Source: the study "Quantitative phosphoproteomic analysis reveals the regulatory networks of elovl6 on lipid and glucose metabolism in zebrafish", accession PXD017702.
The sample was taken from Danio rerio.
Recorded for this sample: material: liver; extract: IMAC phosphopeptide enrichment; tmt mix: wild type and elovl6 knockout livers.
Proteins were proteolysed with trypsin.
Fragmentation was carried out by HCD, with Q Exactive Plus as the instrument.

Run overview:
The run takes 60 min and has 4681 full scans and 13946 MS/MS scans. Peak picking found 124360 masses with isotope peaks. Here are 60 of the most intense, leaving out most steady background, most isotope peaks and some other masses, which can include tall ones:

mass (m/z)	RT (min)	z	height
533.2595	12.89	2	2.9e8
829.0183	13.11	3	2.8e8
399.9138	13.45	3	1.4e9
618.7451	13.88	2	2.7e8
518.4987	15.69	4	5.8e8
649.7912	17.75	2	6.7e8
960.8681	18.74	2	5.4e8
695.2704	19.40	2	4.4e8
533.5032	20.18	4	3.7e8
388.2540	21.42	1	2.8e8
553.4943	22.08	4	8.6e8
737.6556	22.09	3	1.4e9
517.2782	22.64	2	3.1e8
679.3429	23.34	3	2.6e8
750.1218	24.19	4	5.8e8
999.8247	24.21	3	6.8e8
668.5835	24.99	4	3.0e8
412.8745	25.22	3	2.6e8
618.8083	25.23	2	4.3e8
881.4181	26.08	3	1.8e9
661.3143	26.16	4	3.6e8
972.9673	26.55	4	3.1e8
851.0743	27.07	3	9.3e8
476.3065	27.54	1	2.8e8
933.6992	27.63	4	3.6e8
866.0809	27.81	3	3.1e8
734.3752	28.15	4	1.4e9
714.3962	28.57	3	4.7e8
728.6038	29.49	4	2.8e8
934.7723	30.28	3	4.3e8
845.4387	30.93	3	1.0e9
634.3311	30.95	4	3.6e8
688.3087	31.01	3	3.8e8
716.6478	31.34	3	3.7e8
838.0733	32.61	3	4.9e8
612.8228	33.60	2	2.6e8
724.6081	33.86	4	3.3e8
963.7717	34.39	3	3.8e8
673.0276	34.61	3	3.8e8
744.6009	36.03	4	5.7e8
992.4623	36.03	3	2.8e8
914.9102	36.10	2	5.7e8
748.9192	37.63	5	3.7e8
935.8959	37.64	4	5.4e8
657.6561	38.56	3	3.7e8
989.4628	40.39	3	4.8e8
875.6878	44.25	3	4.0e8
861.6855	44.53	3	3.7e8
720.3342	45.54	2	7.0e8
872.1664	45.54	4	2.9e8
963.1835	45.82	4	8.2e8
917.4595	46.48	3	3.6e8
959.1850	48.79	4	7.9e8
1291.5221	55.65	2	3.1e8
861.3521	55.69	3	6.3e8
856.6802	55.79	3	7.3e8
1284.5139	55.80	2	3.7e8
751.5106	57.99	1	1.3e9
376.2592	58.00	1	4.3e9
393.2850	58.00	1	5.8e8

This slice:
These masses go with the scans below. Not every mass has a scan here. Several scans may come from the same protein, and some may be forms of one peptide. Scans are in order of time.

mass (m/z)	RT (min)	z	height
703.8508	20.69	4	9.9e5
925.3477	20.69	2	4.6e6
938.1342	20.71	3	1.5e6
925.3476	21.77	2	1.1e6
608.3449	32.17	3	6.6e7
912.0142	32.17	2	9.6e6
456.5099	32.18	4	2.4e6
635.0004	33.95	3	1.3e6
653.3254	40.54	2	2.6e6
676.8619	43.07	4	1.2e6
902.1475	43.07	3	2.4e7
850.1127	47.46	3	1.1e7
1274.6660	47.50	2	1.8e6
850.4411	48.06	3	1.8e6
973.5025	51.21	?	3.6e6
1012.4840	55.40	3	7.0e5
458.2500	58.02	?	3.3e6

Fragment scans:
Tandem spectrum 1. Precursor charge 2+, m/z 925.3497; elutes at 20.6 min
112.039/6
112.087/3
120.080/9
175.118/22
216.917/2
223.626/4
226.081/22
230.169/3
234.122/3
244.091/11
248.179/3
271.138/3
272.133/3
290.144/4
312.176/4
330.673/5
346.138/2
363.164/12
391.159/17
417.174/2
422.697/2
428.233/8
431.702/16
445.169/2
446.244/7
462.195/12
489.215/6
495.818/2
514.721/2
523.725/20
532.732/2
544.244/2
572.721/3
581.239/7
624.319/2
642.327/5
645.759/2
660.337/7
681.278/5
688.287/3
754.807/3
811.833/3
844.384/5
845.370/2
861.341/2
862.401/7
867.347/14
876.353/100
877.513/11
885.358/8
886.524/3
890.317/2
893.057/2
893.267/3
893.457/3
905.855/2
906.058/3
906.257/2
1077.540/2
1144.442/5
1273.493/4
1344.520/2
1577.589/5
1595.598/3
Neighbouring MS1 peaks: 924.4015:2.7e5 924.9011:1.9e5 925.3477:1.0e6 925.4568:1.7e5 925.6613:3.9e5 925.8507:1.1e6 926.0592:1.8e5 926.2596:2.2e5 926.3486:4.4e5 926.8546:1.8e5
Assigned peaks:
y1 175.118
y2 290.144
y3 446.244
y5 660.337
y7 862.401
y7 2+ 431.702
y8 2+ 489.215
b2 244.091
b3 391.159
b4 462.195
y2-H2O 272.133
y3-H2O 428.233
y4-NH3 544.244
y5-H2O 642.327
y7-H2O 844.384
y7-NH3 845.370
y7-H2O 2+ 422.697
y9-H3PO4 2+ 523.725
y10-H3PO4 2+ 581.239
y11-H3PO4 2+ 645.759
y12-H3PO4 2+ 681.278
y13-H3PO4 2+ 754.807
y14-H3PO4 2+ 811.833
b2-H2O 226.081
b4-NH3 445.169
b8-H3PO4 890.317
b14-H3PO4 1577.589
a3 363.164
prec-H3PO4 2+ 876.353
immonium R-NH3 112.087
immonium F 120.080
Peptide: [Acetyl]-SNFAEDS[Phospho]DSDVDRDR
Match confidence: 0.99
Protein: NACHT, LRR and PYD domains-containing protein 3 isoform X1 (nlrc3l, A0AC58HDZ8)

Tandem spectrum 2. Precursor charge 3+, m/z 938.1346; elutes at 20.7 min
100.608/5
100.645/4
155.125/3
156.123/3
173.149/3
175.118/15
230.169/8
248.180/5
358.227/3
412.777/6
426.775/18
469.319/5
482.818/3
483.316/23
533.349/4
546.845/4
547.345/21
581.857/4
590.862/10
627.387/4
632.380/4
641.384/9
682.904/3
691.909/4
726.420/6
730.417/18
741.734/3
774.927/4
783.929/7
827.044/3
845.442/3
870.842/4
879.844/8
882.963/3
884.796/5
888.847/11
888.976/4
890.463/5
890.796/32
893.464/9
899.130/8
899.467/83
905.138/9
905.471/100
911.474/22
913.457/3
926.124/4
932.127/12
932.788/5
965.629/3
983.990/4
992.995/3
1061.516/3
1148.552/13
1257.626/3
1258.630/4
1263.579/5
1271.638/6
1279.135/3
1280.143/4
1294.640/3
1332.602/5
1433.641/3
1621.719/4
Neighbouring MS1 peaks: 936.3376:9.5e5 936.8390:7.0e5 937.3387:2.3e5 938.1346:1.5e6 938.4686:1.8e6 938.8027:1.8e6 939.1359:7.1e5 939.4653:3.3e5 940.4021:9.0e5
Assigned peaks:
y1 175.118
y6 730.417
y7 845.442
y9 1061.516
y10 1148.552
y11 1263.579
b1 358.227
b3 2+ 426.775
b4 965.629
b4 2+ 483.316
b5 2+ 547.345
b6 2+ 590.862
b7 2+ 641.384
b8 2+ 691.909
y12-H3PO4 1332.602
y13-H3PO4 1433.641
y15-H3PO4 1621.719
b6-H2O 2+ 581.857
b7-H2O 2+ 632.380
b8-H2O 2+ 682.904
b9-H3PO4 2+ 726.420
b10-H3PO4 2+ 783.929
b14-H3PO4 2+ 992.995
prec-H3PO4 3+ 905.471
prec-H2O 3+ 932.127
whole tag 230.169
Peptide: [TMT6plex]-QK[TMT6plex]HIQSTTS[Phospho]DSESDSQQIVR
Match confidence: 0.85
Other possibilities: [TMT6plex]-QK[TMT6plex]HIQSTT[Phospho]SDSESDSQQIVR - 0.05
Protein: Telomere-associated protein RIF1 (rif1, Q1MSY2)

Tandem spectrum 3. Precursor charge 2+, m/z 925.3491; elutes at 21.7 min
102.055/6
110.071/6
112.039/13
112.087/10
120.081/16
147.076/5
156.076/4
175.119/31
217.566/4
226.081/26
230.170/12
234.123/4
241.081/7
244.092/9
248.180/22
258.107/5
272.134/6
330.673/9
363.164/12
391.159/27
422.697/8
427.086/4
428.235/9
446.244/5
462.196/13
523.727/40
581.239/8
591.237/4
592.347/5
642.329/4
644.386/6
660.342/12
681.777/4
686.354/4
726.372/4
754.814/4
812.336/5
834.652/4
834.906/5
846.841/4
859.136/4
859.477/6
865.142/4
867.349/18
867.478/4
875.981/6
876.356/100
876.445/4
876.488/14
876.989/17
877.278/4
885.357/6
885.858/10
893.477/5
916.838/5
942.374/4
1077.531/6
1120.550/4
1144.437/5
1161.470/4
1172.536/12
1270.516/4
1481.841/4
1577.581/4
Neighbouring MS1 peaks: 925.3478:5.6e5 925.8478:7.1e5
Same precursor as scan 1. A modification may sit on another residue here, which would move the fragments between the two sites. Shared peaks include that scan's b2, b3, b4, y1, y3 and y5.
Assigned peaks:
y1 175.119
y3 446.244
y5 660.342
y7 942.374
b2 244.092
b3 391.159
b4 462.196
b5 591.237
y2-H2O 272.134
y3-H2O 428.235
y5-H2O 642.329
y7-H3PO4 2+ 422.697
y9-H3PO4 2+ 523.727
y10-H3PO4 1161.470
y10-H3PO4 2+ 581.239
y13-H3PO4 2+ 754.814
b2-H2O 226.081
b14-H3PO4 1577.581
a1 102.055
a3 363.164
prec-H3PO4 2+ 876.356
prec-NH3 2+ 916.838
immonium R-NH3 112.087
immonium F 120.081
Peptide: [Acetyl]-SNFAEDSDS[Phospho]DVDRDR
Match confidence: 0.98
Protein: NACHT, LRR and PYD domains-containing protein 3 isoform X1 (nlrc3l, A0AC58HDZ8)

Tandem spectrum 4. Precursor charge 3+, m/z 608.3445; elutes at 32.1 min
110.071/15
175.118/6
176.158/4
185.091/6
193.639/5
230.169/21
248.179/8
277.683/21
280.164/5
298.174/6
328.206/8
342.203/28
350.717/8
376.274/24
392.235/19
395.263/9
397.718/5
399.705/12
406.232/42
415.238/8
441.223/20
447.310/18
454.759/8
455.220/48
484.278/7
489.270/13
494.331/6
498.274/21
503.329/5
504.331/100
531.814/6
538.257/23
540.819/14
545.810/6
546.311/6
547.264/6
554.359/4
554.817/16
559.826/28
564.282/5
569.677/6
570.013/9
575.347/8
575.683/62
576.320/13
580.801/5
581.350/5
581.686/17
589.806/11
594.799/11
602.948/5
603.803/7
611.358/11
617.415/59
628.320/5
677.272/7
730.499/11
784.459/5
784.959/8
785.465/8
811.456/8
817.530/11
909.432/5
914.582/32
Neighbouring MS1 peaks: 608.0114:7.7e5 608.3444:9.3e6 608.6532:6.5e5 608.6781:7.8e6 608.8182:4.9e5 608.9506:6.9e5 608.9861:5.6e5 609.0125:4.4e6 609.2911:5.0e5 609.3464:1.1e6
Assigned peaks:
y1 376.274
y2 447.310
y3 504.331
y4 617.415
y5 730.499
y6 817.530
y7 914.582
b1 2+ 193.639
b5 909.432
b5 2+ 455.220
b7 2+ 547.264
b8 2+ 603.803
b3-H3PO4 554.359
b3-H3PO4 2+ 277.683
b4-H3PO4 2+ 342.203
b5-H3PO4 811.456
b5-H3PO4 2+ 406.232
b6-H3PO4 2+ 454.759
b7-H3PO4 2+ 498.274
b7-H2O 2+ 538.257
b8-H3PO4 2+ 554.817
b8-H2O 2+ 594.799
b9-H3PO4 2+ 611.358
prec-H3PO4 3+ 575.683
int. PS 185.091
int. PSI-H2O 280.164
int. PSI 298.174
whole tag 230.169
Peptide: [TMT6plex]-RVS[Phospho]EQPSILGAK[TMT6plex]
Match confidence: 0.99
Protein: C2 calcium-dependent domain-containing 2 (c2cd2, A0A0G2L2I7)

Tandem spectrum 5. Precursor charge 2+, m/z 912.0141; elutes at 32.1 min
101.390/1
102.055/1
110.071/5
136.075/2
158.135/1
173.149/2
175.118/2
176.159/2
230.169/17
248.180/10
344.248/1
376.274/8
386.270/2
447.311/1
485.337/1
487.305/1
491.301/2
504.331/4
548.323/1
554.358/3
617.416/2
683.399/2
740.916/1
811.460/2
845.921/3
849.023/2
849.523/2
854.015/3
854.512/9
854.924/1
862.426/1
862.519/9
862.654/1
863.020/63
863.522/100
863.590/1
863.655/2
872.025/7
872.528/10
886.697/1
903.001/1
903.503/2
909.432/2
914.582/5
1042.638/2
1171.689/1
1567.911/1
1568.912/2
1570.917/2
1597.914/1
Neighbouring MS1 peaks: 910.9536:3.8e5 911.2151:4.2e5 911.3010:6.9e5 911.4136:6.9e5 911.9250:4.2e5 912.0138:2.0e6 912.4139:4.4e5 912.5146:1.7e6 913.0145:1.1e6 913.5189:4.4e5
The same neutral mass as scan 4, at another charge and at about the same time. Shared peaks include that scan's b5, y1, y2, y3, y4 and y7.
Assigned peaks:
y1 376.274
y2 447.311
y3 504.331
y4 617.416
y7 914.582
y8 1042.638
y9 1171.689
b1 386.270
b2 485.337
b5 909.432
y3-NH3 487.305
b3-H3PO4 554.358
b4-H3PO4 683.399
b5-H3PO4 811.460
prec-H3PO4 2+ 863.020
prec-H2O 2+ 903.001
prec-NH3 2+ 903.503
immonium E 102.055
whole tag 230.169
prec-H3PO4 2+ isotope 863.522
Peptide: [TMT6plex]-RVS[Phospho]EQPSILGAK[TMT6plex]
Match confidence: 0.99
Protein: C2 calcium-dependent domain-containing 2 (c2cd2, A0A0G2L2I7)

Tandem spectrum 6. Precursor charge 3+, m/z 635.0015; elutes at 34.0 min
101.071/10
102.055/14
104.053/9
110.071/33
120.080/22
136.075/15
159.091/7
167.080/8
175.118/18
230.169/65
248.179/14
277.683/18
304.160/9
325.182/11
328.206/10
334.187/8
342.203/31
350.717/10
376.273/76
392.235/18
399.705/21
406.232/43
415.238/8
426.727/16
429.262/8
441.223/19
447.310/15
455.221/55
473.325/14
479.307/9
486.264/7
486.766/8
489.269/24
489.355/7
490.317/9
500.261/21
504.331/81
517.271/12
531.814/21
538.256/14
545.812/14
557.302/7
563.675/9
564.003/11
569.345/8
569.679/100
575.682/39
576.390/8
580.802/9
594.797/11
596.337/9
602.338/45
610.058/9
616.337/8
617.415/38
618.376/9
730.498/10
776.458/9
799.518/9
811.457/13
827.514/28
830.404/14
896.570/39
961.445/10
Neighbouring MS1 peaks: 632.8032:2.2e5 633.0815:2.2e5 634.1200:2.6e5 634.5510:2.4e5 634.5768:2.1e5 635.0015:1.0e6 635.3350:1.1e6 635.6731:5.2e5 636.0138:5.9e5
Compared with scan 5, the neutral mass is about 79.97 Da heavier. Shared peaks include scan 5's y1, y2, y3 and y4.
Assigned peaks:
y1 376.273
y2 447.310
y3 504.331
y4 617.415
y5 730.498
b5 2+ 455.221
y6-H3PO4 799.518
y7-H3PO4 896.570
y7-NH3 2+ 489.269
b3-H3PO4 2+ 277.683
b4-H3PO4 2+ 342.203
b5-H3PO4 811.457
b5-H3PO4 2+ 406.232
b7-H3PO4 2+ 538.256
b8-H3PO4 2+ 594.797
prec-H3PO4 3+ 602.338
immonium Q 101.071
immonium E 102.055
whole tag 230.169
Peptide: [TMT6plex]-RVS[Phospho]EQPS[Phospho]ILGAK[TMT6plex]
Match confidence: 0.99
Protein: C2 calcium-dependent domain-containing 2 (c2cd2, A0A0G2L2I7)

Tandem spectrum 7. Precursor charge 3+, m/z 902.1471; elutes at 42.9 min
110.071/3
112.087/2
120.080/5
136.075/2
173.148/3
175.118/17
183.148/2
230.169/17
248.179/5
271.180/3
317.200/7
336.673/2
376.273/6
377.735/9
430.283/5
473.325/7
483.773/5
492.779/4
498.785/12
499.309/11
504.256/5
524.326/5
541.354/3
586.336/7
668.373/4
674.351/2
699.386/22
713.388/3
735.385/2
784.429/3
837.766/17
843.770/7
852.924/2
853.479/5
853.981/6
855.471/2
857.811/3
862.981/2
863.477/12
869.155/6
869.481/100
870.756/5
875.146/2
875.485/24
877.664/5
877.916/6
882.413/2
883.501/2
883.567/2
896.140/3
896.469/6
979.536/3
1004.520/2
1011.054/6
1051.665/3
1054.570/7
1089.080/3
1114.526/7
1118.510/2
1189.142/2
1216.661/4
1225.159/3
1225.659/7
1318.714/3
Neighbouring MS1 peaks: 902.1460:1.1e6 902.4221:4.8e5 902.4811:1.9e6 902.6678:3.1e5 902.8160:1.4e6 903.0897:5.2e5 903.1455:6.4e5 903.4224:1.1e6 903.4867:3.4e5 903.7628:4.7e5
Assigned peaks:
y1 175.118
y4 541.354
y4 2+ 271.180
y6 2+ 377.735
y9 2+ 498.785
y12 2+ 668.373
y19 2+ 1011.054
y20 2+ 1054.570
b1 317.200
b2 430.283
b6 882.413
y4-NH3 524.326
y9-NH3 979.536
y12-NH3 1318.714
y21-H3PO4 2+ 1089.080
b3-H3PO4 499.309
b4-H3PO4 586.336
b6-H3PO4 784.429
b7-H3PO4 883.501
b22-H3PO4 2+ 1216.661
prec-H3PO4 3+ 869.481
prec-H2O 3+ 896.140
prec-NH3 3+ 896.469
immonium R-NH3 112.087
whole tag 230.169
Peptide: [TMT6plex]-SLS[Phospho]SPTVTLSSPLEGANNVPIRR
Match confidence: 0.85
Other possibilities: [TMT6plex]-SLSS[Phospho]PTVTLSSPLEGANNVPIRR - 0.15
Protein: E3 ubiquitin-protein ligase NEDD4-like (nedd4l, A0A8M9PD40)

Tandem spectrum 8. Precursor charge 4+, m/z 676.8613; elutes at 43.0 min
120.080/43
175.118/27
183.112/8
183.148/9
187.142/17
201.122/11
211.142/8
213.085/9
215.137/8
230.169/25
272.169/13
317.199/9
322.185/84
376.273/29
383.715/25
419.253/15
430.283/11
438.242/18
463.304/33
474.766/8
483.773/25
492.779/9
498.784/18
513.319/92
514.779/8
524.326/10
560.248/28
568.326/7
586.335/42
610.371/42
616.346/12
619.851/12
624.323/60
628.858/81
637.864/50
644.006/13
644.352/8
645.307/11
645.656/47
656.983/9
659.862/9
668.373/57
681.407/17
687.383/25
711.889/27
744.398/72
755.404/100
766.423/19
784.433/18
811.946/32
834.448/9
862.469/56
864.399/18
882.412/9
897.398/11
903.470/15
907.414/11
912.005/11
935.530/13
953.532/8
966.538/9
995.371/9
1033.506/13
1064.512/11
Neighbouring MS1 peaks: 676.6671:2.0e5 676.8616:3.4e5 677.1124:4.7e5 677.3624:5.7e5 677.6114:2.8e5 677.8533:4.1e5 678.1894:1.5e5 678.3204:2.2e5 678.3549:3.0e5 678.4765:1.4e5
Same neutral mass as scan 7, at another charge and at about the same time. A modification may sit on another residue here, which would move the fragments between the two sites. Recurring here: scan 7's b1, b2, b6, y1, y9 2+ and y12 2+.
Assigned peaks:
y1 175.118
y9 2+ 498.784
y11 2+ 619.851
y12 2+ 668.373
y13 2+ 711.889
y14 2+ 755.404
y15 2+ 811.946
y16 2+ 862.469
y17 2+ 912.005
b1 317.199
b2 430.283
b6 882.412
y4-NH3 524.326
y12-NH3 2+ 659.862
b4-H3PO4 586.335
b6-H3PO4 784.433
b6-H2O 864.399
b8-H2O 1064.512
whole tag 230.169
Peptide: [TMT6plex]-SLSS[Phospho]PTVTLSSPLEGANNVPIRR
Match confidence: 0.65
Other possibilities: [TMT6plex]-SLS[Phospho]SPTVTLSSPLEGANNVPIRR - 0.35
Protein: E3 ubiquitin-protein ligase NEDD4-like (nedd4l, A0A8M9PD40)

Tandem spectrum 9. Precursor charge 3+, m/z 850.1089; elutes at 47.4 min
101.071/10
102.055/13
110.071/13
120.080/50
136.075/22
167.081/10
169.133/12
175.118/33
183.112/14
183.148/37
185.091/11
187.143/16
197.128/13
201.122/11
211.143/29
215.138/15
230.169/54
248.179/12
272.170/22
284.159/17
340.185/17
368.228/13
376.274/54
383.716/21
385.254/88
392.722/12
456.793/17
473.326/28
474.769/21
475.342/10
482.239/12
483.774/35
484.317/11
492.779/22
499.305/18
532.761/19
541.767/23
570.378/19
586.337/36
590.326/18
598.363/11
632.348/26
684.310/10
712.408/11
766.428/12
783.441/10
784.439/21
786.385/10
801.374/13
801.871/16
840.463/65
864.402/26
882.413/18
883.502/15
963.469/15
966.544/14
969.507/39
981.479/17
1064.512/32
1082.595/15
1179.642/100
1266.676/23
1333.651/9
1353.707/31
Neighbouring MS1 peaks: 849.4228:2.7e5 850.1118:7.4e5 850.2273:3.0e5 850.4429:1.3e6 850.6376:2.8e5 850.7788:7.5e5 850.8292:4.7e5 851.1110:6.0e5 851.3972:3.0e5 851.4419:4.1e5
Compared with scan 7, the neutral mass is about 156.11 Da lighter. Recurring here: that scan's b6 and y1. Shifted by that mass, divided by the ion's charge: that scan's y12 2+ to 590.326 (y11 2+ here).
Assigned peaks:
y1 175.118
y3 385.254
y4 484.317
y5 598.363
y6 712.408
y7 783.441
y8 840.463
y9 969.507
y10 1082.595
y11 1179.642
y11 2+ 590.326
y12 1266.676
y13 1353.707
b4 684.310
b6 882.413
b7 981.479
y3-NH3 368.228
y7-NH3 2+ 383.716
b3-H3PO4 499.305
b4-H3PO4 586.337
b6-H2O 864.402
b7-H3PO4 883.502
b7-H2O 963.469
b8-H2O 1064.512
int. SP-H2O 167.081
int. VP-CO 169.133
int. TV-H2O 183.112
int. PL-CO 183.148
int. SP 185.091
int. TL-CO 187.143
int. VP 197.128
int. TV 201.122
int. PL 211.143
int. TL 215.138
int. PLE 340.185
immonium E 102.055
whole tag 230.169
Peptide: [TMT6plex]-SLS[Phospho]SPTVTLSSPLEGANNVPIR
Match confidence: 0.50
Other possibilities: [TMT6plex]-SLSS[Phospho]PTVTLSSPLEGANNVPIR - 0.35; [TMT6plex]-S[Phospho]LSSPTVTLSSPLEGANNVPIR - 0.10
Protein: E3 ubiquitin-protein ligase NEDD4-like (nedd4l, A0A8M9PD40)

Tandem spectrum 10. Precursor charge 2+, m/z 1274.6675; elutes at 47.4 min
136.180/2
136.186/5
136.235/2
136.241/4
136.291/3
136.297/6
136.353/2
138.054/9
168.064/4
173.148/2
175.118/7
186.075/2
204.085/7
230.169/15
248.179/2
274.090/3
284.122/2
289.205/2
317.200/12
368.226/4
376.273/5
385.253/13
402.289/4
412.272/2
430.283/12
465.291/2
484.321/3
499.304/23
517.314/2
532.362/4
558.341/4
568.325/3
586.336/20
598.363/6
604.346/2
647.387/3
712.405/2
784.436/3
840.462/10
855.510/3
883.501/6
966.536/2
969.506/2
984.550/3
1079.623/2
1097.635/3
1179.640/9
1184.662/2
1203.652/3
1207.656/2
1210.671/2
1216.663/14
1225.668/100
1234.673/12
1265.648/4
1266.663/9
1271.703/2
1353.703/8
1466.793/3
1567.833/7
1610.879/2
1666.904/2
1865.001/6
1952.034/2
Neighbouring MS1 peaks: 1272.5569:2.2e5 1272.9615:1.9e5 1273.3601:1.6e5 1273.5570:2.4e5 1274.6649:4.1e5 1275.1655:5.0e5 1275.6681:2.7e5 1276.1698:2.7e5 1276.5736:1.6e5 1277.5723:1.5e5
Compared with scan 7, this peptide measures about 156.10 Da lighter. Recurring here: scan 7's b1, b2 and y1. Moved by the same mass: scan 7's y4 to 385.253 (y3 here).
Assigned peaks:
y1 175.118
y3 385.253
y4 484.321
y5 598.363
y6 712.405
y8 840.462
y9 969.506
y11 1179.640
y12 1266.663
y13 1353.703
y14 1466.793
y15 1567.833
y16 1666.904
y18 1865.001
b1 317.200
b2 430.283
b3 517.314
y3-NH3 368.226
b2-H2O 412.272
b3-H2O 499.304
b4-H3PO4 586.336
b6-H3PO4 784.436
b7-H3PO4 883.501
b8-H3PO4 984.550
b9-H3PO4 1097.635
b10-H3PO4 1184.662
b11-H3PO4 1271.703
b14-H3PO4 1610.879
a1 289.205
a2 402.289
prec-H3PO4 2+ 1225.668
prec-H2O 2+ 1265.648
whole tag 230.169
Peptide: [TMT6plex]-SLSS[Phospho]PTVTLSSPLEGANNVPIR
Match confidence: 0.70
Other possibilities: [TMT6plex]-SLS[Phospho]SPTVTLSSPLEGANNVPIR - 0.20
Protein: E3 ubiquitin-protein ligase NEDD4-like (nedd4l, A0A8M9PD40)

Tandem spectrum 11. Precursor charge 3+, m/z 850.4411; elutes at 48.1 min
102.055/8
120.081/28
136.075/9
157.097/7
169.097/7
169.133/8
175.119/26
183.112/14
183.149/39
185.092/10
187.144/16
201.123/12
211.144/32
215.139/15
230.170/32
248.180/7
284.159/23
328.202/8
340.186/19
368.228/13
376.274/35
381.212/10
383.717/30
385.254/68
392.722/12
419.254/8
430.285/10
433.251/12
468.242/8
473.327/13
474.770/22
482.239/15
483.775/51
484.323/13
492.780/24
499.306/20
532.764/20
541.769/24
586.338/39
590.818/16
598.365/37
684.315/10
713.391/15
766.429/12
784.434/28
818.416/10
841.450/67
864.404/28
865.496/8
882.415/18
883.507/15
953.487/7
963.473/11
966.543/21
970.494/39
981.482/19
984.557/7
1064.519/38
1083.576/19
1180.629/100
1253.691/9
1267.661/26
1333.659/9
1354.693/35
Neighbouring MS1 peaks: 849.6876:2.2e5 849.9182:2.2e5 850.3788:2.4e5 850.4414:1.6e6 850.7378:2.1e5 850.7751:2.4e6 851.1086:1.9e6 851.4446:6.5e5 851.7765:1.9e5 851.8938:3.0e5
Against scan 7, the neutral mass is about 155.12 Da lighter. Shared peaks include that scan's b2, b6 and y1. Shifted by that mass, divided by the ion's charge: scan 7's y12 2+ to 590.818 (y11 2+ here).
Assigned peaks:
y1 175.119
y3 385.254
y4 484.323
y5 598.365
y6 713.391
y7 784.434
y7 2+ 392.722
y8 841.450
y9 970.494
y10 1083.576
y11 1180.629
y11 2+ 590.818
y12 1267.661
y13 1354.693
b2 430.285
b4 684.315
b6 882.415
b7 981.482
y3-NH3 368.228
b3-H3PO4 499.306
b4-H3PO4 586.338
b6-H2O 864.404
b7-H3PO4 883.507
b7-H2O 963.473
b8-H3PO4 984.557
b8-H2O 1064.519
a7 953.487
int. SP-CO 157.097
int. TV-H2O 183.112
int. PL-CO 183.149
int. SP 185.092
int. TL-CO 187.144
int. TV 201.123
int. PL 211.144
int. TL 215.139
int. PLE 340.186
int. PLEGA 468.242
immonium E 102.055
whole tag 230.170
Peptide: [TMT6plex]-SLS[Phospho]SPTVTLSSPLEGAN[Deamidated]NVPIR
Match confidence: 0.85
Protein: E3 ubiquitin-protein ligase NEDD4-like (nedd4l, A0A8M9PD40)

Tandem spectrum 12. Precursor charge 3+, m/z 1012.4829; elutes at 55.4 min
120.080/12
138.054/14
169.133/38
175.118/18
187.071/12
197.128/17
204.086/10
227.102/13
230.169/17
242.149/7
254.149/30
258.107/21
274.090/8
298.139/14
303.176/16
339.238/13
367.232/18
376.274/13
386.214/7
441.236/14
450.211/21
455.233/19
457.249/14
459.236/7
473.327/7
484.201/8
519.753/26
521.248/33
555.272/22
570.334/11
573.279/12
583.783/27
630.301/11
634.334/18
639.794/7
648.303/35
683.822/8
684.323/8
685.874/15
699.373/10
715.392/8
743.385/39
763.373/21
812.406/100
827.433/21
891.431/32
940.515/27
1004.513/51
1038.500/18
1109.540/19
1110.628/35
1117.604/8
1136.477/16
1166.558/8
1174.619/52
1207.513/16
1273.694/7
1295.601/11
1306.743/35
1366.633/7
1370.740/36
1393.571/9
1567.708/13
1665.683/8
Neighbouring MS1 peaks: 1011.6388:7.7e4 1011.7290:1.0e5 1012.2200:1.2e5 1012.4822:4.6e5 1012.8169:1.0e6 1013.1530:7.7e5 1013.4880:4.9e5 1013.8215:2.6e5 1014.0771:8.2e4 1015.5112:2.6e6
Assigned peaks:
y1 175.118
y2 303.176
y3 450.211
y4 521.248
y5 634.334
y6 763.373
y7 891.431
y8 1004.513
y9 1117.604
y10 1174.619
y11 1273.694
y12 1370.740
y12 2+ 685.874
b2 459.236
b3 573.279
b4 630.301
b5 743.385
b8 1136.477
b9 1207.513
b11 1393.571
b14 1665.683
y3-CH4SO 386.214
y4-CH4SO 457.249
y5-CH4SO 570.334
y6-CH4SO 699.373
y7-CH4SO 827.433
y8-CH4SO 940.515
y10-CH4SO 1110.628
y12-CH4SO 1306.743
b3-H2O 555.272
b6-H3PO4 812.406
b8-H3PO4 1038.500
b9-H3PO4 1109.540
b10-H3PO4 1166.558
b11-H3PO4 1295.601
b12-H3PO4 1366.633
b14-H3PO4 1567.708
a5 715.392
int. PV-CO 169.133
int. GE 187.071
int. PV 197.128
int. PE 227.102
int. LQ 242.149
int. PVG 254.149
int. QE 258.107
int. PEA 298.139
int. PVGI 367.232
int. PEAGE 484.201
whole tag 230.169
Peptide: [TMT6plex]-DNNGLS[Phospho]PEAGEASNPVGILQELAM[Oxidation]QR
Match confidence: 0.99
Protein: Interferon-inducible double-stranded RNA-dependent protein kinase activator A homolog (prkra, B0V3F8)

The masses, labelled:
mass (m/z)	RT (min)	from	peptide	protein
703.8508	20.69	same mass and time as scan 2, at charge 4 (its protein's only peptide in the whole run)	[TMT6plex]-QK[TMT6plex]HIQSTTS[Phospho]DSESDSQQIVR (site uncertain)	rif1 (rests on one peptide)
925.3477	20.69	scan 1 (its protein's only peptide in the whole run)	[Acetyl]-SNFAEDS[Phospho]DSDVDRDR	nlrc3l (rests on one peptide)
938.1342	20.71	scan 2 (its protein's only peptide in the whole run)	[TMT6plex]-QK[TMT6plex]HIQSTTS[Phospho]DSESDSQQIVR (site uncertain)	rif1 (rests on one peptide)
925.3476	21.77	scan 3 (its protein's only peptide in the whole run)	[Acetyl]-SNFAEDSDS[Phospho]DVDRDR	nlrc3l (rests on one peptide)
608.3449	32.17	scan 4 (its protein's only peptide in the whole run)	[TMT6plex]-RVS[Phospho]EQPSILGAK[TMT6plex]	c2cd2 (rests on one peptide)
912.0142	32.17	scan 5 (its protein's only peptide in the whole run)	[TMT6plex]-RVS[Phospho]EQPSILGAK[TMT6plex]	c2cd2 (rests on one peptide)
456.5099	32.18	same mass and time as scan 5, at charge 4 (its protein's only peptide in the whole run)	[TMT6plex]-RVS[Phospho]EQPSILGAK[TMT6plex]	c2cd2 (rests on one peptide)
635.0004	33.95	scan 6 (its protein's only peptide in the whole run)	[TMT6plex]-RVS[Phospho]EQPS[Phospho]ILGAK[TMT6plex]	c2cd2 (rests on one peptide)
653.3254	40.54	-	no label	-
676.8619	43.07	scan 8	[TMT6plex]-SLSS[Phospho]PTVTLSSPLEGANNVPIRR (site uncertain)	nedd4l
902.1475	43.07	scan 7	[TMT6plex]-SLS[Phospho]SPTVTLSSPLEGANNVPIRR (site uncertain)	nedd4l
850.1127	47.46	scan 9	[TMT6plex]-SLS[Phospho]SPTVTLSSPLEGANNVPIR (site uncertain)	nedd4l
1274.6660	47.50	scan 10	[TMT6plex]-SLSS[Phospho]PTVTLSSPLEGANNVPIR (site uncertain)	nedd4l
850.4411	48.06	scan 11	[TMT6plex]-SLS[Phospho]SPTVTLSSPLEGAN[Deamidated]NVPIR	nedd4l
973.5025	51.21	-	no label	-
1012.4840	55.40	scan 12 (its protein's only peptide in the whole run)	[TMT6plex]-DNNGLS[Phospho]PEAGEASNPVGILQELAM[Oxidation]QR	prkra (rests on one peptide)
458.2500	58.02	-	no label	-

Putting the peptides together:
- Scans 7, 8, 9, 10 and 11: 2 peptides of E3 ubiquitin-protein ligase NEDD4-like (nedd4l, A0A8M9PD40). These scans cover residues 745-767 of its 1274 residues.